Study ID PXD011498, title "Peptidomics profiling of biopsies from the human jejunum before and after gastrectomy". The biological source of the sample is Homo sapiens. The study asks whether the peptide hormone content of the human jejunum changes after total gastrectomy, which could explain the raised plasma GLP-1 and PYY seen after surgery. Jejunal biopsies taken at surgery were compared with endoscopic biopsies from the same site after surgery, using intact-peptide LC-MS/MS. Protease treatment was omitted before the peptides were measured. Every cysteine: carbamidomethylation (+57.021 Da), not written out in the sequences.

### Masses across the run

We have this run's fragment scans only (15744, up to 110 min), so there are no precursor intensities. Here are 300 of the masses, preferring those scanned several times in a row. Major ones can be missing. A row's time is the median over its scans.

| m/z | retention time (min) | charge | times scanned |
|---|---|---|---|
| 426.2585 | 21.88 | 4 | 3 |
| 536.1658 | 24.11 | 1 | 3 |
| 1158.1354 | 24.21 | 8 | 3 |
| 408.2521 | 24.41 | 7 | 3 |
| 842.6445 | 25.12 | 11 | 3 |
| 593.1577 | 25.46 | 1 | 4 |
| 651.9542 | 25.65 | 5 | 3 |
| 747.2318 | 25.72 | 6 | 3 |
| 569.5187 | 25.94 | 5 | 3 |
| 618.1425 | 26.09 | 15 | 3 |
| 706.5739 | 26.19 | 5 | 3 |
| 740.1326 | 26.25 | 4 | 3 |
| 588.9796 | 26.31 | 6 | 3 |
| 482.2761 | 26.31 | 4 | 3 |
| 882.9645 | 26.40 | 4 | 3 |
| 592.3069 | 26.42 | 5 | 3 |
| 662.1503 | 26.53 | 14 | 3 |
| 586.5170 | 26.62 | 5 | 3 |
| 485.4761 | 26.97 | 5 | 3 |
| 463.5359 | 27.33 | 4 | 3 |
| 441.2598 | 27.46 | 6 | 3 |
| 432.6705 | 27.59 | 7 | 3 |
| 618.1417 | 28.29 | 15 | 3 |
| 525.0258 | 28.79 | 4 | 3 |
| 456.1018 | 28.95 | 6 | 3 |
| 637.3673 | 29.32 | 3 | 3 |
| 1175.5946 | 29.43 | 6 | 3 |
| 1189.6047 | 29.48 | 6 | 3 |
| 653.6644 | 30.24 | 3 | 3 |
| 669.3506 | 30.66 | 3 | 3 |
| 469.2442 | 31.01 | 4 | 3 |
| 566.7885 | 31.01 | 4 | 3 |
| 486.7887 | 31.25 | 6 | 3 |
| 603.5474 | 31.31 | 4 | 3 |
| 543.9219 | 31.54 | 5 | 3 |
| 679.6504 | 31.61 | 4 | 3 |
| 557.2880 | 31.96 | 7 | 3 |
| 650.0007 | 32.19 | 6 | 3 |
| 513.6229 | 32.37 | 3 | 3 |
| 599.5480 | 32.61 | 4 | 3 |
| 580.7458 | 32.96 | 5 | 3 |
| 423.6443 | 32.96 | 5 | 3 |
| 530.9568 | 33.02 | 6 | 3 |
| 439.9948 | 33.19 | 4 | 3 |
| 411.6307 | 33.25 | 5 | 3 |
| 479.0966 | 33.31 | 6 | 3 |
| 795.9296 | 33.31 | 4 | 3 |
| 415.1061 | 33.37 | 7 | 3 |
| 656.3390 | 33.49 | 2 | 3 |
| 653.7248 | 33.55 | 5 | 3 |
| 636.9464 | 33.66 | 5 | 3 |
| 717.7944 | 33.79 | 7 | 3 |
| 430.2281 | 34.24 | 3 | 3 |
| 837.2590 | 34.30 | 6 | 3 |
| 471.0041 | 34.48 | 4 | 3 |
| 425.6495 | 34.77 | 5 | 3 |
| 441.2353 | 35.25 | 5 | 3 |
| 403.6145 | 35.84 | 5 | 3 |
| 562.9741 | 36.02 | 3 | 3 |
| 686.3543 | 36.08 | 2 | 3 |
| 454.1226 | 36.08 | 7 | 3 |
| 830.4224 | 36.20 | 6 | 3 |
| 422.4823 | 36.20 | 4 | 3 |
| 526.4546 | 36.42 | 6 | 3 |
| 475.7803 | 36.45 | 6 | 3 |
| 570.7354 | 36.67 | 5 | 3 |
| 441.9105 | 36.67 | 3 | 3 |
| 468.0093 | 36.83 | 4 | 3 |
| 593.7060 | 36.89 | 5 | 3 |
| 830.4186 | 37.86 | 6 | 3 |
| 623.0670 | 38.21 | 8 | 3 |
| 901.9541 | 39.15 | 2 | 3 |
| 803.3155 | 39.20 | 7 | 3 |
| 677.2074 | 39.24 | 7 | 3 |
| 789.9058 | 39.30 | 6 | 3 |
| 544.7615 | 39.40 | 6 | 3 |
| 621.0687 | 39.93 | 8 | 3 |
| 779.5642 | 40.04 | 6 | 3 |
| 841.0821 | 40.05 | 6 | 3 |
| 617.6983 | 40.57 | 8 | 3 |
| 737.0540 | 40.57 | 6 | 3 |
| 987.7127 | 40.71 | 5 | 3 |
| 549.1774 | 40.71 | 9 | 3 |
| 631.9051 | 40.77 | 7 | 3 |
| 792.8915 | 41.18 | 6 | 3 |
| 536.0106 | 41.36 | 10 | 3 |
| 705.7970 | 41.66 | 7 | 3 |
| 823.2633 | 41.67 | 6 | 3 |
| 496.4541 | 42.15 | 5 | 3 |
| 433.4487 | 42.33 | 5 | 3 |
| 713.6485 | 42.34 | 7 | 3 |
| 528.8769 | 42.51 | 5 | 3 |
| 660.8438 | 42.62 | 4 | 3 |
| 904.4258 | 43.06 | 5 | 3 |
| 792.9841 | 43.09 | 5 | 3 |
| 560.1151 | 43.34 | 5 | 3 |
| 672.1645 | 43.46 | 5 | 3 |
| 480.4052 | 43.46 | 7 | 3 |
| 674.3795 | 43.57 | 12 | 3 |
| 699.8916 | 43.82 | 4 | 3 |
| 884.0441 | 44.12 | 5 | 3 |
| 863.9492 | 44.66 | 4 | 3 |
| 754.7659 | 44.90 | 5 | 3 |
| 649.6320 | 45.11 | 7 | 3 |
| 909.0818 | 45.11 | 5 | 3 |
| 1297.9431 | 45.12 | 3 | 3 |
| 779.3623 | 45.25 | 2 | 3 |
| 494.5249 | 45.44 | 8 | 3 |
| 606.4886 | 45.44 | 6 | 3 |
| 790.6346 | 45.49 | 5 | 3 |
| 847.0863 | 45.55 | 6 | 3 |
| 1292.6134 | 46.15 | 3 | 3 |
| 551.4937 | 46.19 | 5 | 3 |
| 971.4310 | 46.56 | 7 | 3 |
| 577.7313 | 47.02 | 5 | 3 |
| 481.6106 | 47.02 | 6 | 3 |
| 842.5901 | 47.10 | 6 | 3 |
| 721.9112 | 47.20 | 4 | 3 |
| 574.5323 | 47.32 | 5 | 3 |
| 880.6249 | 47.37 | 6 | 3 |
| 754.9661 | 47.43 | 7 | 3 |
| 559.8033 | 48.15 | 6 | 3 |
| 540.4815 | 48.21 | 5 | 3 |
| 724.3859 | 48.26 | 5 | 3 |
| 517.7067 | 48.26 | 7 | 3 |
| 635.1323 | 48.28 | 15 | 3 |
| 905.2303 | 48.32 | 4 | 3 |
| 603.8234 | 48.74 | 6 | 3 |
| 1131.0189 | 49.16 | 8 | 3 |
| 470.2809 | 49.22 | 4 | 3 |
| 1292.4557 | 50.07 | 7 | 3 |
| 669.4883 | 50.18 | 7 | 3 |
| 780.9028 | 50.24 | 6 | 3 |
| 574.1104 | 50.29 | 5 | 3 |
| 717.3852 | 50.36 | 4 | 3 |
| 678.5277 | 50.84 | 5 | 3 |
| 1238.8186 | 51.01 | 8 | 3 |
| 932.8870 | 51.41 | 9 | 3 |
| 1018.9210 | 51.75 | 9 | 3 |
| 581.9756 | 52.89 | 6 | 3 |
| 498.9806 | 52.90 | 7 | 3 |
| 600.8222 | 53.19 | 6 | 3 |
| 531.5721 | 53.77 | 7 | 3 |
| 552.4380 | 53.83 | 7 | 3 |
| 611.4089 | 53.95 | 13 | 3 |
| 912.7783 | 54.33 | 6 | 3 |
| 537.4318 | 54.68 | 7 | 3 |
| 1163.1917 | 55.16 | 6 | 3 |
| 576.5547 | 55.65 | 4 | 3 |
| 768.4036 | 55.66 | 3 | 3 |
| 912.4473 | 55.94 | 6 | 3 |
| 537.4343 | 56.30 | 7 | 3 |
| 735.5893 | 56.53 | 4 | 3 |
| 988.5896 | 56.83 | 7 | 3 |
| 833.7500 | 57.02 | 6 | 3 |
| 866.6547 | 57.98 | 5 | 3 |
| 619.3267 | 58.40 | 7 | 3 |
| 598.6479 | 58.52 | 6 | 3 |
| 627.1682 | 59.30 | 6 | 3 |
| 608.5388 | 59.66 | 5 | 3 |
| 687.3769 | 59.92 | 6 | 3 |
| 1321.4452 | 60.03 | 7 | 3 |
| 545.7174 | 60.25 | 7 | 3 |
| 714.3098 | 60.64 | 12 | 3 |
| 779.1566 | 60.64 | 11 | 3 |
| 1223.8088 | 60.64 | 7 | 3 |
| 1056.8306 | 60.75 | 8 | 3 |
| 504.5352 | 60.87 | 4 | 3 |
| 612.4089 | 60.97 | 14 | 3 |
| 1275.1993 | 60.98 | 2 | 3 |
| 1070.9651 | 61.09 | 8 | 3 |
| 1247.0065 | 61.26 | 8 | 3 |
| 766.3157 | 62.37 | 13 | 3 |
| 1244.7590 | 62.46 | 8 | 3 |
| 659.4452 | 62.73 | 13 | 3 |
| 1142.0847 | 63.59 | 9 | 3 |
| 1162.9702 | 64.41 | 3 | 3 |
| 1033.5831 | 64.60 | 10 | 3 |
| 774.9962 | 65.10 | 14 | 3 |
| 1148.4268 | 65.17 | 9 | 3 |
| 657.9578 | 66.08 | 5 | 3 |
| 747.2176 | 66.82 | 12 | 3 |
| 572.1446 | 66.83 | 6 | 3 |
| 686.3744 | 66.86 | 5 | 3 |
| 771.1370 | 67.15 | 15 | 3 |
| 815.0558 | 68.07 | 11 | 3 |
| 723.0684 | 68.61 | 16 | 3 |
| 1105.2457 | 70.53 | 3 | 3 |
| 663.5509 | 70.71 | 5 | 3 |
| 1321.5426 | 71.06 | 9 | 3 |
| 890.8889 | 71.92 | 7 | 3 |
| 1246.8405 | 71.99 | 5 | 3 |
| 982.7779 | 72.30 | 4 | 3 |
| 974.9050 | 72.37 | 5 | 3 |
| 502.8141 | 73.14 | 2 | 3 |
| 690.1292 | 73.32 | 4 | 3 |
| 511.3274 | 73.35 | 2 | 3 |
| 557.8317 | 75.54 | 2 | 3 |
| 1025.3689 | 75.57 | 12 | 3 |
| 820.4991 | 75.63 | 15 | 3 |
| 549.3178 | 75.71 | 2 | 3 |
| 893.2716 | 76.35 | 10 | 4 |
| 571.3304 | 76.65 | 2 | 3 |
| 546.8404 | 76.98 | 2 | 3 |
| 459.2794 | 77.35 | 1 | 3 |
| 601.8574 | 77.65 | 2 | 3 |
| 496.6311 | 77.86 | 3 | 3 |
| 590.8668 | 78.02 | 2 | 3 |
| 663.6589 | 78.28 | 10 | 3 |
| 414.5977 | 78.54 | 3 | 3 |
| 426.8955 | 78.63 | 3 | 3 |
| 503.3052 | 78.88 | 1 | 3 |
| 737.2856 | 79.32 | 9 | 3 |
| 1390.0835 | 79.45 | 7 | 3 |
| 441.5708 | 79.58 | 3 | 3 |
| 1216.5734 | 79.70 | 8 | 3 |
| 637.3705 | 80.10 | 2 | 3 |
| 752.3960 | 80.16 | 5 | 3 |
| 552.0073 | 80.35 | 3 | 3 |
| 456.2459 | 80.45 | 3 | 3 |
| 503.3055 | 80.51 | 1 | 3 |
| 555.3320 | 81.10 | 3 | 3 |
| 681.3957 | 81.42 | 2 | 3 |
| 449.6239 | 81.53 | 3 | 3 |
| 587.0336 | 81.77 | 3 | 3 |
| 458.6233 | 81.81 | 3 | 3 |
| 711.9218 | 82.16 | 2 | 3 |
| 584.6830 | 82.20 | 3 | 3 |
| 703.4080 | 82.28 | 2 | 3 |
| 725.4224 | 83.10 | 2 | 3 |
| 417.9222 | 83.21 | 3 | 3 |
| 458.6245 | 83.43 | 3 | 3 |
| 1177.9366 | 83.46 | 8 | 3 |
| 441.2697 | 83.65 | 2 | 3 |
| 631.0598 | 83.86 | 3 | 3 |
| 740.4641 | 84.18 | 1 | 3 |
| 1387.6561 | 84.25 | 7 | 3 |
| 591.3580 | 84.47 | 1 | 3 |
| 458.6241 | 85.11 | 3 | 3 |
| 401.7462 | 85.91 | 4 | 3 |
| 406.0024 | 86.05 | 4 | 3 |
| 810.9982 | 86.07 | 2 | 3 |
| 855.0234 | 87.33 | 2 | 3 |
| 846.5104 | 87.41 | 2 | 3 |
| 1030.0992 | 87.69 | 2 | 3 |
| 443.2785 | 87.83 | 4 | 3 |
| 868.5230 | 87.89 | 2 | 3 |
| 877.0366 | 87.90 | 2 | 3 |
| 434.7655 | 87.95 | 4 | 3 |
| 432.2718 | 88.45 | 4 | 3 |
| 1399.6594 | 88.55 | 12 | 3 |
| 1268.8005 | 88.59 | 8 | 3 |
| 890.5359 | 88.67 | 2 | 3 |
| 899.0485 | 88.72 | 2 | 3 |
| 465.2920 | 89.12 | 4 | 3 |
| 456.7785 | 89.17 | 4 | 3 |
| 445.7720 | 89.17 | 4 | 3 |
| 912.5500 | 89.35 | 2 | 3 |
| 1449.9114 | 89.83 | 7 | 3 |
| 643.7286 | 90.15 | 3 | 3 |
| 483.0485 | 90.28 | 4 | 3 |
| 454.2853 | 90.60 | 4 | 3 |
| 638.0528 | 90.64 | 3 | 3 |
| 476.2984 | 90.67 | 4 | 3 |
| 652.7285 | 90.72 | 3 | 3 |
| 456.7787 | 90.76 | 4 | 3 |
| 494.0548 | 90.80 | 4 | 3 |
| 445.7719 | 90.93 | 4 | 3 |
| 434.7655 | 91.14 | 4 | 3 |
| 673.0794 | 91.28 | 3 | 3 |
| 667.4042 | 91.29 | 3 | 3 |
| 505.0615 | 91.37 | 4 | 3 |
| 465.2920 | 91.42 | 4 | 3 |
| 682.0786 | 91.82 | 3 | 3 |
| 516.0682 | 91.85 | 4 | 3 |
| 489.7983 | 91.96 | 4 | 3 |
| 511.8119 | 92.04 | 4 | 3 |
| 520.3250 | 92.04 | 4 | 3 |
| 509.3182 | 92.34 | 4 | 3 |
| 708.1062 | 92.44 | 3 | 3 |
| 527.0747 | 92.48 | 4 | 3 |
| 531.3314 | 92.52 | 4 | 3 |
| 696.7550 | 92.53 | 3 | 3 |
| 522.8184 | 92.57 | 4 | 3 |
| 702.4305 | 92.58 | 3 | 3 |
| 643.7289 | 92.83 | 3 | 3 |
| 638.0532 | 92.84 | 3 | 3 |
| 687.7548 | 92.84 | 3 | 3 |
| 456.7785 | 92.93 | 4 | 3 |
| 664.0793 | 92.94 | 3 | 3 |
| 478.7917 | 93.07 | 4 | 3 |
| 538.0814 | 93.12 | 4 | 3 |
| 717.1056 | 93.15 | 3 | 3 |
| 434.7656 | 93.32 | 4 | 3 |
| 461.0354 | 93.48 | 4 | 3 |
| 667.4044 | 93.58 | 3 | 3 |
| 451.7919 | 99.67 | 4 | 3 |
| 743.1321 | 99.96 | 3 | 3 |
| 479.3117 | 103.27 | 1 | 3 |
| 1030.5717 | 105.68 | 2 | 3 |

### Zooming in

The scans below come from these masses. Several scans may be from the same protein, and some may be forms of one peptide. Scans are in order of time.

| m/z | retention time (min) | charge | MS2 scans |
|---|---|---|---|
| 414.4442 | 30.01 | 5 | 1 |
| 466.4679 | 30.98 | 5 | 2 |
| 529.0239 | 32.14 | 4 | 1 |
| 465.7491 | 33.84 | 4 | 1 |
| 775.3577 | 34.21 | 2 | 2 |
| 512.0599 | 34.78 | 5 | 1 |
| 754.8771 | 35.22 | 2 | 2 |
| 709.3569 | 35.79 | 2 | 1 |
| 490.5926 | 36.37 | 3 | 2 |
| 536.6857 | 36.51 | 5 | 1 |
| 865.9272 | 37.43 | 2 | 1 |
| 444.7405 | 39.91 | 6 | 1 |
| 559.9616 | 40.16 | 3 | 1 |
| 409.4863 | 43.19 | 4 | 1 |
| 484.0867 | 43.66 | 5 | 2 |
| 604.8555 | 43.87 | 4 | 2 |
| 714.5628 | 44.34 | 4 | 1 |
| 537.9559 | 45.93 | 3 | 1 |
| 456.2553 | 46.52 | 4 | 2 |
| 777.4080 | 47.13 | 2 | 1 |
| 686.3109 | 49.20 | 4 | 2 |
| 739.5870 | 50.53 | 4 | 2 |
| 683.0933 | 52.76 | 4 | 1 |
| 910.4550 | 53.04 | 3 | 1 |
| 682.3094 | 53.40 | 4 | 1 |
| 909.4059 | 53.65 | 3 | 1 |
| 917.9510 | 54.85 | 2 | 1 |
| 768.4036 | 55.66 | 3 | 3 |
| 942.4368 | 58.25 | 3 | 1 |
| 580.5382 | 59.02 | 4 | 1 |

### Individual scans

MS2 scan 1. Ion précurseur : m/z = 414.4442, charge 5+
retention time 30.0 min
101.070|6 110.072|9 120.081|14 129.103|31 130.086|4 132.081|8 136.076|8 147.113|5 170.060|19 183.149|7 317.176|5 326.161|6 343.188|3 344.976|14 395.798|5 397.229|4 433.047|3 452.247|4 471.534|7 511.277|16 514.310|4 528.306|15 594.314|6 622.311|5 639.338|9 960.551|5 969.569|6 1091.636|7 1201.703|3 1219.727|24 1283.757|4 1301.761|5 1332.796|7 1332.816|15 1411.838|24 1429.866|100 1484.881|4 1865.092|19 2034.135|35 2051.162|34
Putative IDs:
1. WRPAQPLKNRQIKASFK | firm
Source protein: Carbonic anhydrase 2 (CA2, P00918)
Ions assigned: 101.070: immonium Q, 120.081: immonium F, 129.103: y(1)-H2O, 130.086: y(1)-NH3, 147.113: y(1), 326.161: b(2)-NH3, 343.188: b(2), 452.247: y(4), 511.277: b(4), 622.311: b(5)-NH3, 639.338: b(5), 960.551: b(8)-NH3, 1091.636: y(9), 1219.727: y(10), 1332.816: y(11), 1429.866: y(12), 1865.092: y(16)-NH3

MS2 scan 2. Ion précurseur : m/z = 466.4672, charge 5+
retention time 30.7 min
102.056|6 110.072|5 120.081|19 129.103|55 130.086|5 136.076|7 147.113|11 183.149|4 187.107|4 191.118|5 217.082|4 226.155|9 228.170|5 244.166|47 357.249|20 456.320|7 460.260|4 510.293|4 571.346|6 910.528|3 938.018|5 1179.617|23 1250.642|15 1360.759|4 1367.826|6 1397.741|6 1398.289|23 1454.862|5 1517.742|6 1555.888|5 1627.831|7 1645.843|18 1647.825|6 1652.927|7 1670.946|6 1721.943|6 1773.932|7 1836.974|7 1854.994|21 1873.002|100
Putative IDs:
1. VKKIETRDGKLVSESSDVLPK | good
Source protein: Keratin, type II cytoskeletal 8 (KRT8, P05787) (or a close relative)
Ions assigned: 102.056: immonium E, 129.103: y(1)-H2O, 130.086: y(1)-NH3, 147.113: y(1), 187.107: int(VS), 217.082: int(SE), 226.155: y(2)-H2O, 228.170: b(2), 244.166: y(2), 357.249: y(3), 456.320: y(4), 571.346: y(5), 1367.826: b(12), 1454.862: b(13), 1652.927: b(15)-H2O, 1670.946: b(15), 1854.994: b(17)-H2O, 1873.002: b(17)

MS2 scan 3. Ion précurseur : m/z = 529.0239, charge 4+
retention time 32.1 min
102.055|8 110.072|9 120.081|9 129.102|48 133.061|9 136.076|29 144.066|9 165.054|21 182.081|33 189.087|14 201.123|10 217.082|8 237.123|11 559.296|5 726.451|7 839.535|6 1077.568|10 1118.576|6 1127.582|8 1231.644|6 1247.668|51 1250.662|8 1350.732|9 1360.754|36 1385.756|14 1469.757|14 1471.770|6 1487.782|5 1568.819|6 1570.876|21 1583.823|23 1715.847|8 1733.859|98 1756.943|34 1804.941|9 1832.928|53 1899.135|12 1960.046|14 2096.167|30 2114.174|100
Putative IDs:
1. TYTEHAKRKTVTAMDVVY | tentative
Source protein: Histone H4 (H4C1, P62805), if the peptide is right
Ions assigned: 102.055: immonium E, 110.072: immonium H, 136.076: immonium Y, 182.081: y(1), 237.123: a(2), 1469.757: b(13)-H2O, 1487.782: b(13), 1715.847: b(15)-H2O, 1733.859: b(15), 1804.941: a(16), 1832.928: b(16)

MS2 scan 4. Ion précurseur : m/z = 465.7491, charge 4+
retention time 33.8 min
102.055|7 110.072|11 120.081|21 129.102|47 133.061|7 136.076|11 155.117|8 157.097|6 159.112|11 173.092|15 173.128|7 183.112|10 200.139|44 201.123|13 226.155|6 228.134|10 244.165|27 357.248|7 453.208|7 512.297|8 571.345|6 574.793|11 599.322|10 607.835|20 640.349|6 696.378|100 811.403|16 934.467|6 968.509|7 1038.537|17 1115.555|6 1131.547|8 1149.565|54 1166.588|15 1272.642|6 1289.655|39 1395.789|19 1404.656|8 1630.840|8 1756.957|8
Compared with scan 2, the neutral mass is about 468.33 Da lighter. Recurring here: that scan's y(2), y(3) and y(5). Shifted by that mass: scan 2's b(17) to 1404.656 (b(13) here).
Putative IDs:
1. ETRDGKLVSESSDVLPK | good
Source protein: Keratin, type II cytoskeletal 8 (KRT8, P05787) (or a close relative)
Ions assigned: 102.055: a(1), 129.102: y(1)-H2O, 226.155: y(2)-H2O, 244.165: y(2), 357.248: y(3), 571.345: y(5), 968.509: b(9)-H2O, 1115.555: b(10), 1404.656: b(13)

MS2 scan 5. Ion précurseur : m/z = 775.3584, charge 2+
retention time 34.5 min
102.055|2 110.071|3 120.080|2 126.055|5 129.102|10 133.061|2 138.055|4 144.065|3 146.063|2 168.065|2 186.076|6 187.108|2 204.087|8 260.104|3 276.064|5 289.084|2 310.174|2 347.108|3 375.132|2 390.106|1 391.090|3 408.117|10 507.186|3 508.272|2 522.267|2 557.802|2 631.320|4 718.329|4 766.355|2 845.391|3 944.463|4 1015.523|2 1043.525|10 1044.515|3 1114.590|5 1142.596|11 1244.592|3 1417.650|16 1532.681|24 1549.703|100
Putative IDs:
1. [Acetyl]-MDSQGRKVVVCDN | firm
Source protein: Actin-related protein 2 (ACTR2, P61160)
Ions assigned: 133.061: y(1), 146.063: a(1), 289.084: b(2), 375.132: int(VCD), 390.106: y(3)-H2O, 391.090: y(3)-NH3, 408.117: y(3), 507.186: y(4), 522.267: b(9)^2, 631.320: y(11)^2, 766.355: precursor-H2O^2, 845.391: b(7), 944.463: b(8), 1043.525: b(9), 1142.596: b(10), 1244.592: y(11)-NH3, 1417.650: b(12), 1549.703: precursor

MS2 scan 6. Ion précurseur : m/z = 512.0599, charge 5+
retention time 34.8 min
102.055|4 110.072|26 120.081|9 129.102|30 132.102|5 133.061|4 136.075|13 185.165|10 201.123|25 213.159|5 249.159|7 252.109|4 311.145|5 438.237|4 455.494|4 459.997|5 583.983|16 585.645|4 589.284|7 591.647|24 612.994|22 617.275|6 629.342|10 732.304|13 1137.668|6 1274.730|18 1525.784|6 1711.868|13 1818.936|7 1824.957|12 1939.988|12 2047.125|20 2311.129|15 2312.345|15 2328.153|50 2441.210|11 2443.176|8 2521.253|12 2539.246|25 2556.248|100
Putative IDs:
1. DLHNHDLGENHHLRVSFSKSTI | good
Source protein: Polypyrimidine tract-binding protein 1 (PTBP1, P26599)
Ions assigned: 102.055: immonium E, 110.072: immonium H, 120.081: immonium F, 132.102: y(1), 201.123: a(2), 589.284: a(5), 617.275: b(5), 629.342: y(11)-NH3^2, 732.304: b(6), 1137.668: y(10), 1274.730: y(11), 1711.868: y(15), 1824.957: y(16), 1939.988: y(17), 2311.129: y(20)-NH3, 2328.153: y(20), 2441.210: y(21), 2556.248: precursor

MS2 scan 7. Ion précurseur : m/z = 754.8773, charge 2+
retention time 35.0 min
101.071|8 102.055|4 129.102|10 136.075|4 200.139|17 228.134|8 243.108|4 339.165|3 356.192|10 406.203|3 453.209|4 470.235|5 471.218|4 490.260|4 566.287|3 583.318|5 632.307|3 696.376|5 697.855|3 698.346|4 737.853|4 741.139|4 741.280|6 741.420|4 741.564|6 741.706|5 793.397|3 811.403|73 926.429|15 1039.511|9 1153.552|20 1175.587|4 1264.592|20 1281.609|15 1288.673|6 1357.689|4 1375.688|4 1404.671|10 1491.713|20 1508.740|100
Putative IDs:
1. NLQNLDPSHRISD | firm
Source protein: Cholecystokinin (CCK, P06307)
Ions assigned: 101.071: immonium Q, 200.139: a(2), 228.134: b(2), 243.108: int(QN), 339.165: b(3)-NH3, 356.192: b(3), 406.203: y(7)^2, 453.209: b(4)-NH3, 470.235: b(4), 471.218: int(QNLD), 490.260: y(4), 566.287: b(5)-NH3, 583.318: b(5), 632.307: y(11)-H2O^2, 697.855: y(12)^2, 698.346: b(6), 793.397: y(7)-H2O, 811.403: y(7), 926.429: y(8), 1039.511: y(9), 1153.552: y(10), 1175.587: b(10), 1264.592: y(11)-NH3, 1281.609: y(11), 1288.673: b(11), 1357.689: b(12)-H2O, 1508.740: precursor

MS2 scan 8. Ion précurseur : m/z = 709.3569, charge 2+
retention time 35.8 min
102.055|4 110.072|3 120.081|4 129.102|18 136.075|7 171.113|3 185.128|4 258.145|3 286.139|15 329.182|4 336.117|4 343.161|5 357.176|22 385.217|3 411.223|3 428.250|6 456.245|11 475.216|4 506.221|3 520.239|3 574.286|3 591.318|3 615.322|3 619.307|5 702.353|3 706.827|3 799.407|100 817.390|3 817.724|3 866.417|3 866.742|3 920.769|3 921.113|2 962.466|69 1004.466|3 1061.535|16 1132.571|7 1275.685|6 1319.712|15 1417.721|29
Putative IDs:
1. GDIAVYPSGNARPT | good
Source protein: Hydroxymethylglutaryl-CoA synthase, mitochondrial (HMGCS2, P54868)
Ions assigned: 102.055: y(1)-H2O, 136.075: immonium Y, 171.113: int(AV), 185.128: int(IA), 258.145: a(3), 286.139: b(3), 329.182: a(4), 357.176: b(4), 428.250: a(5), 456.245: b(5), 615.322: y(6), 619.307: b(6), 702.353: y(7), 799.407: y(8), 962.466: y(9), 1061.535: y(10), 1132.571: y(11)

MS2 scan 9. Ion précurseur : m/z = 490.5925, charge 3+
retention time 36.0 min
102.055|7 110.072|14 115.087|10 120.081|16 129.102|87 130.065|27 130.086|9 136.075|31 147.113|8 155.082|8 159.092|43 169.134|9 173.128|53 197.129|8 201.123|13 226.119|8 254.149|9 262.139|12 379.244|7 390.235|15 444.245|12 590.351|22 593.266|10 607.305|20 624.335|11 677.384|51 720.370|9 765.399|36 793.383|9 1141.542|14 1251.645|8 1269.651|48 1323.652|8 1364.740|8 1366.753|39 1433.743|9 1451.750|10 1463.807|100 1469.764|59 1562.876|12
Putative IDs:
1. SLKDYWSTVKDK | firm
Source protein: Apolipoprotein C-III (APOC3, P02656)
Ions assigned: 129.102: y(1)-H2O, 130.086: y(1)-NH3, 136.075: immonium Y, 147.113: y(1), 159.092: immonium W, 173.128: a(2), 201.123: b(2), 262.139: y(2), 390.235: y(3), 444.245: b(4), 590.351: y(5), 607.305: b(5), 677.384: y(6), 793.383: b(6), 1141.542: y(9), 1251.645: y(10)-H2O, 1269.651: y(10), 1323.652: b(11), 1364.740: y(11)-H2O, 1469.764: precursor

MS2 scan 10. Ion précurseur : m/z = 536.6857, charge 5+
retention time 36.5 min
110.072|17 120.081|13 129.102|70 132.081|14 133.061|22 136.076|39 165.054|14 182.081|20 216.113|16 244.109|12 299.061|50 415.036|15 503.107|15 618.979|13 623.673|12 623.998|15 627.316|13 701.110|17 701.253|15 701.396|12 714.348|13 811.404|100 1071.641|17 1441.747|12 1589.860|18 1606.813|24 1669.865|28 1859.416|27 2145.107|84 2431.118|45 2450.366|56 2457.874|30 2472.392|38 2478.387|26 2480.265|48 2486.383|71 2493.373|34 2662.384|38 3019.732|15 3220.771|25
Putative IDs:
1. KAPSGRM[Oxidation]SIVKNLQNLDPSHRISD | tentative
Source protein: Cholecystokinin (CCK, P06307), if the peptide is right
Ions assigned: 110.072: immonium H, 623.673: b(17)^3, 627.316: y(5), 714.348: y(6), 811.404: y(7), 2480.265: y(22)

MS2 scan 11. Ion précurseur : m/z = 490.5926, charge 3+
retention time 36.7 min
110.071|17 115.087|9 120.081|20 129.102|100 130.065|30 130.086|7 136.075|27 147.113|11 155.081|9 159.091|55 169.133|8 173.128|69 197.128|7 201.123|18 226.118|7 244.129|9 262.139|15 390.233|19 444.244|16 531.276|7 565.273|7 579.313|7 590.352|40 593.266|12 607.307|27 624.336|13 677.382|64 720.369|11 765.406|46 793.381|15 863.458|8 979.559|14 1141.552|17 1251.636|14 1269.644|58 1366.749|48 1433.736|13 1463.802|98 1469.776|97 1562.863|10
Same precursor as scan 9. Shared peaks include that scan's b(6), y(1), y(2), y(3), y(5), y(6), y(9) and y(10).
Putative IDs:
1. SLKDYWSTVKDK | firm
Source protein: Apolipoprotein C-III (APOC3, P02656)
Ions assigned: 129.102: y(1)-H2O, 130.086: y(1)-NH3, 136.075: immonium Y, 147.113: y(1), 159.091: immonium W, 173.128: a(2), 201.123: b(2), 244.129: y(2)-H2O, 262.139: y(2), 390.233: y(3), 444.244: b(4), 579.313: a(5), 590.352: y(5), 607.307: b(5), 677.382: y(6), 793.381: b(6), 863.458: y(7), 1141.552: y(9), 1251.636: y(10)-H2O, 1269.644: y(10)

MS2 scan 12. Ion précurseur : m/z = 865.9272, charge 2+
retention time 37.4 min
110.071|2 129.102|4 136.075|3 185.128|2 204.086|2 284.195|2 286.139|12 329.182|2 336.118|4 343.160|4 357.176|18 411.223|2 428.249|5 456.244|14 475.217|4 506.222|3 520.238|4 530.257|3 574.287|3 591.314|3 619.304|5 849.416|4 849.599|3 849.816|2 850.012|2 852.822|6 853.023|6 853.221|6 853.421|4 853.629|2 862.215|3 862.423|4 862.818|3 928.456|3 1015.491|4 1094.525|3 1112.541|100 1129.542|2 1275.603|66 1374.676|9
Relative to scan 8, the neutral mass is about 313.14 Da heavier. Shared peaks include that scan's b(3), b(4), b(5) and b(6). Shifted by that mass: that scan's y(6) to 928.456 (y(11) here), y(7) to 1015.491 (y(12) here), y(8) to 1112.541 (y(13) here), y(9) to 1275.603 (y(14) here), y(10) to 1374.676 (y(15) here).
Putative IDs:
1. GDIAVYPSGNARPTGGAGA | good
Source protein: Hydroxymethylglutaryl-CoA synthase, mitochondrial (HMGCS2, P54868)
Ions assigned: 136.075: immonium Y, 185.128: int(IA), 284.195: int(IAV), 286.139: b(3), 329.182: a(4), 357.176: b(4), 428.249: a(5), 456.244: b(5), 530.257: y(7), 591.314: a(6), 619.304: b(6), 853.421: y(10)-H2O, 928.456: y(11), 1015.491: y(12), 1094.525: y(13)-H2O, 1112.541: y(13), 1275.603: y(14), 1374.676: y(15)

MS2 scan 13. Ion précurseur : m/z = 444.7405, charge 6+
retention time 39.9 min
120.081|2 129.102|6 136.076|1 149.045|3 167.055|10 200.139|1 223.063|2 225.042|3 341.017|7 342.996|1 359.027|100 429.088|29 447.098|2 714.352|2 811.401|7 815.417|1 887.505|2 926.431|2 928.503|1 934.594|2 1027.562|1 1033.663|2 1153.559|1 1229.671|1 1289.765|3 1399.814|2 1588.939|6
Compared with scan 7, this peptide measures about 1154.66 Da heavier. Recurring here: that scan's y(7), y(8) and y(10).
Putative IDs:
1. KAPSGRMSIVKNLQNLDPSHRISD | good
Source protein: Cholecystokinin (CCK, P06307)
Ions assigned: 200.139: b(2), 714.352: y(6), 811.401: y(7), 815.417: b(8), 926.431: y(8), 928.503: b(9), 1027.562: b(10), 1153.559: y(10)

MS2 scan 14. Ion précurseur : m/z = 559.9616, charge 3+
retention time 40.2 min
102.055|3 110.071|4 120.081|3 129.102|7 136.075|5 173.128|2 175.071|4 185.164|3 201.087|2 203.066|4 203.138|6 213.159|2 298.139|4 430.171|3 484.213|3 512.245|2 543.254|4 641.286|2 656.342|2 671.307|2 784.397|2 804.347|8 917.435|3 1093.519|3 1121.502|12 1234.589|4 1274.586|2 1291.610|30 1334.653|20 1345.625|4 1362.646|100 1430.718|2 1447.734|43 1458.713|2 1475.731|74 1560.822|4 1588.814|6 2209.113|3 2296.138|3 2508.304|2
Putative IDs:
1. [Gln->pyro-Glu]-QRTDGESRAHLGALLA | good
Source protein: Cholecystokinin (CCK, P06307)
Ions assigned: 102.055: immonium E, 110.071: immonium H, 203.138: y(2), 484.213: b(4), 1121.502: b(10), 1234.589: b(11), 1274.586: b(12)-NH3, 1291.610: b(12), 1334.653: a(13), 1345.625: b(13)-NH3, 1362.646: b(13), 1447.734: a(14), 1458.713: b(14)-NH3, 1475.731: b(14), 1560.822: a(15), 1588.814: b(15)

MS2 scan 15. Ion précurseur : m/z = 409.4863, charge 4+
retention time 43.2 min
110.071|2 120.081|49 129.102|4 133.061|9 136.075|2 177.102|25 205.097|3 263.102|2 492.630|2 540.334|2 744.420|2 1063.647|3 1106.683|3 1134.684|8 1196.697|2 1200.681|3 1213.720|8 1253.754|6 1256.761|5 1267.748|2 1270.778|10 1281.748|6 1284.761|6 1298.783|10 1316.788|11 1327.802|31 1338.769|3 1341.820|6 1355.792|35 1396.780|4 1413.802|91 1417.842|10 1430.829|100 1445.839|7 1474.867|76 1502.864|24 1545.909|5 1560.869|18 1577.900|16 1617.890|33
Putative IDs:
1. GFGRIGRLVTRAAFN | firm
Source protein: Glyceraldehyde-3-phosphate dehydrogenase (GAPDH, P04406)
Ions assigned: 120.081: immonium F, 133.061: y(1), 177.102: a(2), 205.097: b(2), 263.102: y(2)-NH3, 744.420: b(7), 1196.697: b(11)-NH3, 1200.681: y(11)-NH3, 1213.720: b(11), 1256.761: a(12), 1284.761: b(12), 1327.802: a(13), 1338.769: b(13)-NH3, 1355.792: b(13), 1413.802: y(13)-NH3, 1430.829: y(13), 1474.867: a(14), 1502.864: b(14), 1560.869: y(14)-NH3, 1577.900: y(14)

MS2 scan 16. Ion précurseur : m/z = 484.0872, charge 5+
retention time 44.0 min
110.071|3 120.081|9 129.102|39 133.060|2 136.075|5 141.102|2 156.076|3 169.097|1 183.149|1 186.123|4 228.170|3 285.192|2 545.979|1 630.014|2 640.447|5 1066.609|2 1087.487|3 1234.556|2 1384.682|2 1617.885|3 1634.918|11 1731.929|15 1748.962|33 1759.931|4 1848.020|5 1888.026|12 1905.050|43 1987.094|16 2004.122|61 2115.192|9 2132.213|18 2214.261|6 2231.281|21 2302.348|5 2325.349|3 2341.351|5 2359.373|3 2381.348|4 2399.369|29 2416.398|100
Putative IDs:
1. GKVKVGVNGFGRIGRLVTRAAFN | good
Source protein: Glyceraldehyde-3-phosphate dehydrogenase (GAPDH, P04406)
Ions assigned: 120.081: immonium F, 133.060: y(1), 169.097: b(2)-NH3, 186.123: b(2), 228.170: int(KV), 285.192: b(3), 1066.609: y(20)^2, 1617.885: y(15)-NH3, 1634.918: y(15), 1731.929: y(16)-NH3, 1748.962: y(16), 1848.020: y(17), 1888.026: y(18)-NH3, 1905.050: y(18), 1987.094: y(19)-NH3, 2004.122: y(19), 2115.192: y(20)-NH3, 2132.213: y(20), 2214.261: y(21)-NH3, 2231.281: y(21), 2341.351: y(22)-H2O, 2359.373: y(22), 2416.398: precursor

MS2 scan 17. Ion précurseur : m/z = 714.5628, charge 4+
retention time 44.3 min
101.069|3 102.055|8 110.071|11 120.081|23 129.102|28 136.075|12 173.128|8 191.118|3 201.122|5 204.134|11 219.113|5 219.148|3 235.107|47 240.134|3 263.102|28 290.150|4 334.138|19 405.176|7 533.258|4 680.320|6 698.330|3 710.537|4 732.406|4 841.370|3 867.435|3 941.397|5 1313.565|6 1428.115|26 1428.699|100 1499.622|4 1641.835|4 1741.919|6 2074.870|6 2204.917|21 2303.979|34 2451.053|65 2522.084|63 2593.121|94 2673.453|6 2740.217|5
Putative IDs:
1. DFAAFVEKCCKADDKETCFAEEGK | firm
Source protein: Albumin (ALB, P02768)
Ions assigned: 102.055: immonium E, 120.081: immonium F, 129.102: y(1)-H2O, 191.118: int(FA-CO), 204.134: y(2), 219.113: int(FA), 235.107: a(2), 263.102: b(2), 290.150: int(FAA), 334.138: b(3), 405.176: b(4), 533.258: y(5), 680.320: y(6), 841.370: y(21)^3, 941.397: y(8), 1313.565: y(11), 1428.115: precursor^2, 1499.622: y(13), 2204.917: y(18), 2303.979: y(19), 2451.053: y(20), 2522.084: y(21), 2593.121: y(22), 2740.217: y(23)

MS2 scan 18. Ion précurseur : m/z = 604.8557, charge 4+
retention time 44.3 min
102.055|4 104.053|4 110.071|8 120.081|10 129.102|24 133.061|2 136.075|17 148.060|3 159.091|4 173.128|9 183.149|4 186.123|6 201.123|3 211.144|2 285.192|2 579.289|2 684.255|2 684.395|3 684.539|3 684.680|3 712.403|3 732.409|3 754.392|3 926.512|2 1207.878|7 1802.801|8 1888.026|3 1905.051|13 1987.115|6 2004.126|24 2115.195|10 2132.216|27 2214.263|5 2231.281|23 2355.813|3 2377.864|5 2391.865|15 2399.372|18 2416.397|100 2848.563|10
The same neutral mass as scan 16, at another charge and at about the same time. The peaks in common include that scan's b(2), b(3), y(1), y(18), y(19), y(20) and y(21).
Putative IDs:
1. GKVKVGVNGFGRIGRLVTRAAFN | tentative
Source protein: Glyceraldehyde-3-phosphate dehydrogenase (GAPDH, P04406), if the peptide is right
Ions assigned: 120.081: immonium F, 133.061: y(1), 186.123: b(2), 285.192: b(3), 1888.026: y(18)-NH3, 1905.051: y(18), 2004.126: y(19), 2115.195: y(20)-NH3, 2132.216: y(20), 2214.263: y(21)-NH3, 2231.281: y(21), 2416.397: precursor

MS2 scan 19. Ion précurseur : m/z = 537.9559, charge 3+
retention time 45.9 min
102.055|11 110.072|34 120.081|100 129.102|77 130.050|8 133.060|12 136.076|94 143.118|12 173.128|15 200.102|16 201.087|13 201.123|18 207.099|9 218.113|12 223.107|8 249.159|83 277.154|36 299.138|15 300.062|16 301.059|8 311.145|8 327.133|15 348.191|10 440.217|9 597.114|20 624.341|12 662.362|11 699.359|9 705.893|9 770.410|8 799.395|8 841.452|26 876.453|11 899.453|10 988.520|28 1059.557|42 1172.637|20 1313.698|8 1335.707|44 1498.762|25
Putative IDs:
1. IYYLAFSAKSHIQA | firm
Source protein: Translocon-associated protein subunit delta (SSR4, P51571)
Ions assigned: 110.072: immonium H, 120.081: immonium F, 136.076: immonium Y, 200.102: y(2)-H2O, 201.087: y(2)-NH3, 218.113: y(2), 249.159: a(2), 277.154: b(2), 299.138: int(YY-CO), 327.133: int(YY), 348.191: int(YLA), 440.217: b(3), 624.341: b(5), 841.452: y(8), 988.520: y(9), 1059.557: y(10), 1172.637: y(11), 1335.707: y(12), 1498.762: y(13)

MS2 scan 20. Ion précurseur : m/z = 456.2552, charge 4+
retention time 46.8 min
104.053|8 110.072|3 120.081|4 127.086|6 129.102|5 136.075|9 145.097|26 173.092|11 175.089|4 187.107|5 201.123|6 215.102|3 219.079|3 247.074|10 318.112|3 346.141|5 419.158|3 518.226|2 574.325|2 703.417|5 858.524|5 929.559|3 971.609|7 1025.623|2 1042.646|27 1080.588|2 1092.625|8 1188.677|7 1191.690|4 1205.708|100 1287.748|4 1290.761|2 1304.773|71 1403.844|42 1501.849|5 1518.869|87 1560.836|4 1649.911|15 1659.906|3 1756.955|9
Putative IDs:
1. TAMDVVYALKRQGRTL | firm
Source protein: Histone H4 (H4C1, P62805)
Ions assigned: 104.053: immonium M, 136.075: immonium Y, 145.097: a(2), 173.092: b(2), 187.107: int(DV-CO), 215.102: int(DV), 219.079: int(MD-CO), 247.074: int(MD), 318.112: int(AMD), 346.141: int(MDV), 419.158: b(4), 518.226: b(5), 574.325: y(5), 858.524: y(7), 971.609: y(8), 1025.623: y(9)-NH3, 1042.646: y(9), 1188.677: y(10)-NH3, 1205.708: y(10), 1287.748: y(11)-NH3, 1304.773: y(11), 1403.844: y(12), 1501.849: y(13)-NH3, 1518.869: y(13), 1649.911: y(14)

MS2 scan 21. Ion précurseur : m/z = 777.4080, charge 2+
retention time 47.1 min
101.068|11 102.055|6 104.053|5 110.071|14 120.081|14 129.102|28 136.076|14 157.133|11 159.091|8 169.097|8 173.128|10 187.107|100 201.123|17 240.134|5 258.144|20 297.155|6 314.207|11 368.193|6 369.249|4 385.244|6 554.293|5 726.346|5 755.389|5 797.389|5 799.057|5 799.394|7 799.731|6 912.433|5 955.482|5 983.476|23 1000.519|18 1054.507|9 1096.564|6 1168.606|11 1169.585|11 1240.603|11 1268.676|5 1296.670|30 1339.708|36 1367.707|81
Putative IDs:
1. SLIAWGRESPAQAPA | firm
Source protein: DDRGK domain-containing protein 1 (DDRGK1, Q96HY6)
Ions assigned: 102.055: immonium E, 159.091: immonium W, 169.097: y(2)-H2O, 173.128: a(2), 187.107: y(2), 201.123: b(2), 240.134: y(3)-H2O, 258.144: y(3), 297.155: int(PAQ), 314.207: b(3), 368.193: y(4)-H2O, 385.244: b(4), 554.293: y(6), 1000.519: b(9), 1168.606: b(11), 1240.603: y(12), 1268.676: a(12), 1296.670: b(12), 1339.708: a(13), 1367.707: b(13)

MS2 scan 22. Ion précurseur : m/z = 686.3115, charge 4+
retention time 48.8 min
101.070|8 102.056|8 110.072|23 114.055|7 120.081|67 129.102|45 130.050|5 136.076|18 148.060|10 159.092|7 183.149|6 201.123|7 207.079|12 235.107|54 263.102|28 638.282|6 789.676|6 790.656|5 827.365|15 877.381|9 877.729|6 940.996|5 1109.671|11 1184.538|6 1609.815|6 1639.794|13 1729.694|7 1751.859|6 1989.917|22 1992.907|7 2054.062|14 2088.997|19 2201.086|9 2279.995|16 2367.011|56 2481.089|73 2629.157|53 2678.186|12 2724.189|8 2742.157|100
Putative IDs:
1. [Acetyl]-AFDSTWKVDRSENYDKFM[Oxidation]EKMG | tentative
Source protein: Fatty acid-binding protein, intestinal (FABP2, P12104), if the peptide is right
Ions assigned: 102.056: immonium E, 114.055: b(1), 120.081: immonium F, 136.076: immonium Y, 159.092: immonium W, 207.079: y(2), 1992.907: y(16), 2629.157: y(21)

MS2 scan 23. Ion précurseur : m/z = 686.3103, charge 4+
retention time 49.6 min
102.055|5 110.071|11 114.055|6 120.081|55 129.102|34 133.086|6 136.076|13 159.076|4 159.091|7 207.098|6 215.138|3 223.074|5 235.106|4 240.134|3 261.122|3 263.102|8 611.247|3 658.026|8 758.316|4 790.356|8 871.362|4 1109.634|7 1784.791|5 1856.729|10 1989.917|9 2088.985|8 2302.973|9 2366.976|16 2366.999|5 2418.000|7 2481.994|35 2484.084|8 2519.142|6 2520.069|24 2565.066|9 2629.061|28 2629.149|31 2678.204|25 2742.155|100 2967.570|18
Putative IDs:
1. [Acetyl]-AFDSTWKVDRSENYDKFMEKM[Oxidation]G | tentative
Source protein: Fatty acid-binding protein, intestinal (FABP2, P12104), if the peptide is right
Ions assigned: 102.055: immonium E, 114.055: b(1), 120.081: immonium F, 136.076: immonium Y, 159.076: y(2)-CH4SO, 159.091: immonium W, 223.074: y(2), 261.122: b(2), 611.247: y(5), 758.316: y(6), 2629.149: y(21)

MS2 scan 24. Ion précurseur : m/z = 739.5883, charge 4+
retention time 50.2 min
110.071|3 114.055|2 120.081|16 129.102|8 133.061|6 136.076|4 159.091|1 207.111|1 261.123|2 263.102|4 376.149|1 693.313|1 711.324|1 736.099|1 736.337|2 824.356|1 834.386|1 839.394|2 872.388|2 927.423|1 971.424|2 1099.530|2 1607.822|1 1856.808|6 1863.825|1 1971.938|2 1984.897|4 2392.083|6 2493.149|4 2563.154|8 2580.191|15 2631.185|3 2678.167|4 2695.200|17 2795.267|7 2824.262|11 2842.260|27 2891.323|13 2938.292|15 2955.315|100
Putative IDs:
1. [Acetyl]-AFDSTWKVDRSENYDKFMEKM[Oxidation]GVN | fair
2. [Acetyl]-AFDSTWKVDRSENYDKFM[Oxidation]EKMGVN | speculative
The doubt is over which residue is modified.
Source protein: Fatty acid-binding protein, intestinal (FABP2, P12104)
Ions assigned for the leading candidate: 114.055: b(1), 120.081: immonium F, 133.061: y(1), 136.076: immonium Y, 159.091: immonium W, 261.123: b(2), 263.102: int(FD), 376.149: b(3), 693.313: y(6), 711.324: b(17)^3, 824.356: y(7), 971.424: y(8), 1099.530: y(9), 1856.808: b(15), 1863.825: y(15), 1984.897: b(16), 2392.083: b(19), 2493.149: y(20), 2563.154: y(21)-NH3, 2580.191: y(21), 2678.167: y(22)-NH3, 2695.200: y(22), 2824.262: y(23)-H2O, 2842.260: y(23), 2955.315: precursor

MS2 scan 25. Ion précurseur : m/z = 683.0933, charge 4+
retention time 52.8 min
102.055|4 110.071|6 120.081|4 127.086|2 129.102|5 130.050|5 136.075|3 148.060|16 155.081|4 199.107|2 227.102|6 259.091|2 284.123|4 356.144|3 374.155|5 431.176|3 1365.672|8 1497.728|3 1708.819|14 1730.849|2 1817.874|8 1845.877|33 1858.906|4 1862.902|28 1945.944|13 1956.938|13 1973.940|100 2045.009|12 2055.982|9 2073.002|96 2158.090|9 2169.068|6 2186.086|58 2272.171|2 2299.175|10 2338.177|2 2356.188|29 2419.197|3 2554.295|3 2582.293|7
Putative IDs:
1. DQGEERPRLWVMPNHQVLLGPEE | good
Source protein: Proline-rich acidic protein 1 (PRAP1, Q96NZ9)
Ions assigned: 102.055: immonium E, 110.071: immonium H, 127.086: int(GP-CO), 130.050: y(1)-H2O, 148.060: y(1), 155.081: int(GP), 199.107: int(PE-CO), 227.102: int(PE), 259.091: y(2)-H2O, 284.123: int(GPE), 356.144: y(3)-H2O, 374.155: y(3), 431.176: y(4), 1497.728: b(12), 1708.819: b(14), 1817.874: a(15), 1845.877: b(15), 1945.944: a(16), 1973.940: b(16), 2045.009: a(17), 2055.982: b(17)-NH3, 2073.002: b(17), 2158.090: a(18), 2169.068: b(18)-NH3, 2186.086: b(18), 2299.175: b(19), 2338.177: b(20)-H2O, 2356.188: b(20), 2554.295: a(22), 2582.293: b(22)

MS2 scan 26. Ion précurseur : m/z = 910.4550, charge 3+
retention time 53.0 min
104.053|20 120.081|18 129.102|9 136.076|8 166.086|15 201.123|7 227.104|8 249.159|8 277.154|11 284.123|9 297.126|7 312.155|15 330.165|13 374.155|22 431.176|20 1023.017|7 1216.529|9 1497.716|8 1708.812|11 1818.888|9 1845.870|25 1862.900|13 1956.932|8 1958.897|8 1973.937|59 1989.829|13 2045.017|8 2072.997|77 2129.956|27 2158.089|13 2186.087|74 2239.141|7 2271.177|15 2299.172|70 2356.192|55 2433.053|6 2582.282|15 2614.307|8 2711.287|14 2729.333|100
Same neutral mass as scan 25, in a different charge state and at about the same time. Recurring here: that scan's b(16), b(17), b(18), b(19), b(20), b(22), y(3) and y(4).
Putative IDs:
1. DQGEERPRLWVMPNHQVLLGPEE | good
Source protein: Proline-rich acidic protein 1 (PRAP1, Q96NZ9)
Ions assigned: 104.053: immonium M, 227.104: int(PE), 284.123: int(GPE), 374.155: y(3), 431.176: y(4), 1497.716: b(12), 1708.812: b(14), 1845.870: b(15), 1973.937: b(16), 2045.017: a(17), 2072.997: b(17), 2158.089: a(18), 2186.087: b(18), 2271.177: a(19), 2299.172: b(19), 2356.192: b(20), 2582.282: b(22), 2614.307: y(22), 2729.333: precursor

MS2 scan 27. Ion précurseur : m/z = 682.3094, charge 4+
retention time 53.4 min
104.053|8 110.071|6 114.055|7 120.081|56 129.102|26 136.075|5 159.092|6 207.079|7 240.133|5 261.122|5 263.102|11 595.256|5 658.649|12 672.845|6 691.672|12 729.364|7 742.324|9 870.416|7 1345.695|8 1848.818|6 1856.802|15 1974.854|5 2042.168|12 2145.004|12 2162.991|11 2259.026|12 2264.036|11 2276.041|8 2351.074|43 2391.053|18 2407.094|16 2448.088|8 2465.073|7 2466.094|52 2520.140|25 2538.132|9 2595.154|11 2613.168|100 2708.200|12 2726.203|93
Putative IDs:
1. [Acetyl]-AFDSTWKVDRSENYDKFMEKMG | good
Source protein: Fatty acid-binding protein, intestinal (FABP2, P12104)
Ions assigned: 104.053: immonium M, 114.055: b(1), 120.081: immonium F, 136.075: immonium Y, 159.092: immonium W, 207.079: y(2), 261.122: b(2), 263.102: int(FD), 595.256: y(5), 742.324: y(6), 870.416: y(7), 1848.818: y(15), 1856.802: b(15), 2162.991: y(17), 2264.036: y(18), 2351.074: y(19), 2448.088: y(20)-H2O, 2466.094: y(20), 2520.140: b(20), 2595.154: y(21)-H2O, 2613.168: y(21), 2726.203: precursor

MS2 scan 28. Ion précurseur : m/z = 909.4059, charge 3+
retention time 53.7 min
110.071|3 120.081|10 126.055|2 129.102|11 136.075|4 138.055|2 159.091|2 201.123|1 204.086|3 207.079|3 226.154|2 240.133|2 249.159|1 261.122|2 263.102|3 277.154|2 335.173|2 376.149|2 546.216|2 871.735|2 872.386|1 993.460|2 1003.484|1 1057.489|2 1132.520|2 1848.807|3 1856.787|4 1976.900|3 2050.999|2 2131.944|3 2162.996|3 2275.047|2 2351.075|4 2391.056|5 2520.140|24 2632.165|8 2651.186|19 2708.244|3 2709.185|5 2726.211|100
Same neutral mass as scan 27, in a different charge state and at about the same time. Shared peaks include that scan's b(2), b(15), b(20), y(2), y(15), y(17) and y(19).
Putative IDs:
1. [Acetyl]-AFDSTWKVDRSENYDKFMEKMG | good
Source protein: Fatty acid-binding protein, intestinal (FABP2, P12104)
Ions assigned: 120.081: immonium F, 136.075: immonium Y, 159.091: immonium W, 207.079: y(2), 261.122: b(2), 335.173: y(3), 376.149: b(3), 546.216: b(5)-H2O, 1057.489: b(17)-H2O^2, 1132.520: y(18)^2, 1848.807: y(15), 1856.787: b(15), 1976.900: y(16), 2131.944: b(17), 2162.996: y(17), 2351.075: y(19), 2520.140: b(20), 2651.186: b(21), 2726.211: precursor

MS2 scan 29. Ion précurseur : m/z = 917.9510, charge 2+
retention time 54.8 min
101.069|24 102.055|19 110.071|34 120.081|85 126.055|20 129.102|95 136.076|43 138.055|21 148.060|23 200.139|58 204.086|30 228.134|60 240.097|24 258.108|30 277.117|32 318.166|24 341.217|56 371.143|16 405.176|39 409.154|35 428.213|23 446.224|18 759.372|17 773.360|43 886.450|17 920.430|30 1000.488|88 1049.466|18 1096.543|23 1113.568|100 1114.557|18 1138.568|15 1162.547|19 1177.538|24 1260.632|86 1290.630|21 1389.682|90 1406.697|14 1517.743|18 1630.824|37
Putative IDs:
1. NLIKQNCELFEQLGE | firm
Source protein: Albumin (ALB, P02768)
Ions assigned: 102.055: immonium E, 120.081: immonium F, 148.060: y(1), 200.139: a(2), 228.134: b(2), 240.097: int(EQ-H2O), 258.108: int(EQ), 277.117: int(FE), 318.166: y(3), 341.217: b(3), 405.176: int(FEQ), 428.213: y(4)-H2O, 446.224: y(4), 759.372: b(12)^2, 1000.488: b(8), 1096.543: b(9)-NH3, 1113.568: b(9), 1260.632: b(10), 1389.682: b(11), 1517.743: b(12), 1630.824: b(13)

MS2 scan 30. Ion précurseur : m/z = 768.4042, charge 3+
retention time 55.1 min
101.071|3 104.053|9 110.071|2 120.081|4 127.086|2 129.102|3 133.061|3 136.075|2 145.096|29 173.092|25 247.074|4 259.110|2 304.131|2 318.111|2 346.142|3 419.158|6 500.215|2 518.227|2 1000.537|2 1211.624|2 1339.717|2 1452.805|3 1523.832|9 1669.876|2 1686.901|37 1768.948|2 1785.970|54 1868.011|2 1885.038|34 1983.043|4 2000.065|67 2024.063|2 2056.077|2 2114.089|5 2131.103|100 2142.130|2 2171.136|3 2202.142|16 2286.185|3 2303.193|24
Compared with scan 20, the neutral mass is about 481.20 Da heavier. Recurring here: scan 20's b(2), b(4) and b(5). Moved by the same mass: scan 20's y(7) to 1339.717 (y(12) here), y(8) to 1452.805 (y(13) here), y(9) to 1523.832 (y(14) here), y(10) to 1686.901 (y(15) here), y(11) to 1785.970 (y(16) here).
Putative IDs:
1. TAMDVVYALKRQGRTLYGFGG | firm
Source protein: Histone H4 (H4C1, P62805)
Ions assigned: 101.071: immonium Q, 104.053: immonium M, 120.081: immonium F, 133.061: y(2), 136.075: immonium Y, 145.096: a(2), 173.092: b(2), 247.074: int(MD), 304.131: b(3), 318.111: int(AMD), 346.142: int(MDV), 419.158: b(4), 500.215: y(5), 518.227: b(5), 1000.537: y(18)^2, 1211.624: y(11), 1339.717: y(12), 1452.805: y(13), 1523.832: y(14), 1669.876: y(15)-NH3, 1686.901: y(15), 1768.948: y(16)-NH3, 1785.970: y(16), 1868.011: y(17)-NH3, 1885.038: y(17), 1983.043: y(18)-NH3, 2000.065: y(18), 2024.063: b(18), 2114.089: y(19)-NH3, 2131.103: y(19), 2171.136: b(19), 2202.142: y(20), 2303.193: precursor

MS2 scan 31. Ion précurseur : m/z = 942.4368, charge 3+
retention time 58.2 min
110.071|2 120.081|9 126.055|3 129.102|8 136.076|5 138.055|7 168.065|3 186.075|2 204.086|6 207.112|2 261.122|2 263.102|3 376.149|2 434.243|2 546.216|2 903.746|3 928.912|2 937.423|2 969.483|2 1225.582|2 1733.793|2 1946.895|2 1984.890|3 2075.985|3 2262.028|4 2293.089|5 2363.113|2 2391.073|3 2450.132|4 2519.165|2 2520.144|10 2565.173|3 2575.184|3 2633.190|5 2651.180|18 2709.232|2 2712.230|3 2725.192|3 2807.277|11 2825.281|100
Relative to scan 27, this peptide measures about 99.08 Da heavier. Recurring here: that scan's b(2) and b(20). Moved by the same mass: scan 27's y(7) to 969.483 (y(8) here), y(17) to 2262.028 (y(18) here), y(18) to 2363.113 (y(19) here), y(19) to 2450.132 (y(20) here), y(20) to 2565.173 (y(21) here).
Putative IDs:
1. [Acetyl]-AFDSTWKVDRSENYDKFMEKMGV | firm
Source protein: Fatty acid-binding protein, intestinal (FABP2, P12104)
Ions assigned: 120.081: immonium F, 136.076: immonium Y, 261.122: b(2), 376.149: b(3), 434.243: y(4), 546.216: b(5)-H2O, 928.912: b(15)^2, 969.483: y(8), 1225.582: y(20)^2, 1733.793: y(14), 1984.890: b(16), 2075.985: y(17), 2262.028: y(18), 2363.113: y(19), 2450.132: y(20), 2520.144: b(20), 2565.173: y(21), 2633.190: b(21)-H2O, 2651.180: b(21), 2712.230: y(22), 2825.281: precursor

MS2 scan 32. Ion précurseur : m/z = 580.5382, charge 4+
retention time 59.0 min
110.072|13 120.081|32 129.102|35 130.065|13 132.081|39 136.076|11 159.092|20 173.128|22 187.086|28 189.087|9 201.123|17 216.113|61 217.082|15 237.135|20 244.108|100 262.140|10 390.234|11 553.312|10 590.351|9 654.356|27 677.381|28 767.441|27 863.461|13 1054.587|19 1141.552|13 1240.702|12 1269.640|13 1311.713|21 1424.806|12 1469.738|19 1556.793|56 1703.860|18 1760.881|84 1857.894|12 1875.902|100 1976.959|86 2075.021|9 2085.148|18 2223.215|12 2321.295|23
Relative to scan 11, this peptide measures about 849.37 Da heavier. The peaks in common include that scan's y(2), y(3), y(5), y(6), y(7), y(9) and y(10).
Putative IDs:
1. GWVTDGFSSLKDYWSTVKDK | firm
Source protein: Apolipoprotein C-III (APOC3, P02656)
Ions assigned: 120.081: immonium F, 129.102: y(1)-H2O, 136.076: immonium Y, 159.092: immonium W, 173.128: int(VT-CO), 189.087: int(ST), 201.123: int(VT), 216.113: a(2), 217.082: int(TD), 244.108: b(2), 262.140: y(2), 390.234: y(3), 590.351: y(5), 677.381: y(6), 863.461: y(7), 1141.552: y(9), 1269.640: y(10), 1556.793: y(13), 1703.860: y(14), 1760.881: y(15), 1857.894: y(16)-H2O, 1875.902: y(16), 1976.959: y(17)

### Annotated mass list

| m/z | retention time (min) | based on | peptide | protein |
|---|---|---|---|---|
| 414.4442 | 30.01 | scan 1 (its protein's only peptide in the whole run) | WRPAQPLKNRQIKASFK | CA2 (rests on one peptide) |
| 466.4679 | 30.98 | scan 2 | VKKIETRDGKLVSESSDVLPK | KRT8 (or a close relative) |
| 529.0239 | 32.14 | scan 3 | TYTEHAKRKTVTAMDVVY (uncertain) | H4C1, if the peptide is right |
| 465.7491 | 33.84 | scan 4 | ETRDGKLVSESSDVLPK | KRT8 (or a close relative) |
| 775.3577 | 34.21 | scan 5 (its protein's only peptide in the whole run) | [Acetyl]-MDSQGRKVVVCDN | ACTR2 (rests on one peptide) |
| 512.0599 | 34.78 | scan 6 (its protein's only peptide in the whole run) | DLHNHDLGENHHLRVSFSKSTI | PTBP1 (rests on one peptide) |
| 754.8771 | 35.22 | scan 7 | NLQNLDPSHRISD | CCK |
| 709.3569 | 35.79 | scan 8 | GDIAVYPSGNARPT | HMGCS2 |
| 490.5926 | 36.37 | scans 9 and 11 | SLKDYWSTVKDK | APOC3 |
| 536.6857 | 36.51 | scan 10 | KAPSGRM[Oxidation]SIVKNLQNLDPSHRISD (uncertain) | CCK, if the peptide is right |
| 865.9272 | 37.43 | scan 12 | GDIAVYPSGNARPTGGAGA | HMGCS2 |
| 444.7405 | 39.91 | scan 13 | KAPSGRMSIVKNLQNLDPSHRISD | CCK |
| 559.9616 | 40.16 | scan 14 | [Gln->pyro-Glu]-QRTDGESRAHLGALLA | CCK |
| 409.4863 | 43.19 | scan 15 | GFGRIGRLVTRAAFN | GAPDH |
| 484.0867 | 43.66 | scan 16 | GKVKVGVNGFGRIGRLVTRAAFN | GAPDH |
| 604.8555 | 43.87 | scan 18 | GKVKVGVNGFGRIGRLVTRAAFN (uncertain) | GAPDH, if the peptide is right |
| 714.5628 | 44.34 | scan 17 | DFAAFVEKCCKADDKETCFAEEGK | ALB |
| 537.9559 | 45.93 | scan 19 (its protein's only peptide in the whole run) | IYYLAFSAKSHIQA | SSR4 (rests on one peptide) |
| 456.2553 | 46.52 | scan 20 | TAMDVVYALKRQGRTL | H4C1 |
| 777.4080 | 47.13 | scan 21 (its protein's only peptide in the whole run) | SLIAWGRESPAQAPA | DDRGK1 (rests on one peptide) |
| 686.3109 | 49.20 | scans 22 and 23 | [Acetyl]-AFDSTWKVDRSENYDKFM[Oxidation]EKMG (uncertain) | FABP2, if the peptide is right |
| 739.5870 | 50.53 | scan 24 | [Acetyl]-AFDSTWKVDRSENYDKFMEKM[Oxidation]GVN (site uncertain) | FABP2 |
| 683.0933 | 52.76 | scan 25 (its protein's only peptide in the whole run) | DQGEERPRLWVMPNHQVLLGPEE | PRAP1 (rests on one peptide) |
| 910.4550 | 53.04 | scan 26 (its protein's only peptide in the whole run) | DQGEERPRLWVMPNHQVLLGPEE | PRAP1 (rests on one peptide) |
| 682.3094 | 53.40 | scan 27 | [Acetyl]-AFDSTWKVDRSENYDKFMEKMG | FABP2 |
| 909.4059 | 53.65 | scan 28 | [Acetyl]-AFDSTWKVDRSENYDKFMEKMG | FABP2 |
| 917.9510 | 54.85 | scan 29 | NLIKQNCELFEQLGE | ALB |
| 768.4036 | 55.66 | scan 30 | TAMDVVYALKRQGRTLYGFGG | H4C1 |
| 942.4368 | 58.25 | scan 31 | [Acetyl]-AFDSTWKVDRSENYDKFMEKMGV | FABP2 |
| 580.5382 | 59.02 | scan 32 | GWVTDGFSSLKDYWSTVKDK | APOC3 |

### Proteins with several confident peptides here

- Scans 2 and 4: 2 peptides of Keratin, type II cytoskeletal 8 (KRT8, P05787). These scans cover residues 463-483 of its 483 residues.
- Scans 7, 13 and 14: 3 peptides of Cholecystokinin (CCK, P06307). These scans cover residues 48-63 and 71-94 of its 115 residues. Scan 10 may belong here too.
- Scans 8 and 12: 2 peptides of Hydroxymethylglutaryl-CoA synthase, mitochondrial (HMGCS2, P54868). These scans cover residues 195-213 of its 508 residues.
- Scans 9, 11 and 32: 2 peptides of Apolipoprotein C-III (APOC3, P02656). These scans cover residues 61-80 of its 99 residues.
- Scans 15 and 16: 2 peptides of Glyceraldehyde-3-phosphate dehydrogenase (GAPDH, P04406). These scans cover residues 2-24 of its 335 residues. Scan 18 may belong here too.
- Scans 17 and 29: 2 peptides of Albumin (ALB, P02768). These scans cover residues 410-424 and 574-597 of its 609 residues.
- Scans 20 and 30: 2 peptides of Histone H4 (H4C1, P62805). These scans cover residues 83-103 of its 103 residues. Scan 3 may belong here too.
- Scans 24, 27, 28 and 31: 3 peptides of Fatty acid-binding protein, intestinal (FABP2, P12104). These scans cover residues 2-25 of its 132 residues. Scans 22 and 23 may belong here too.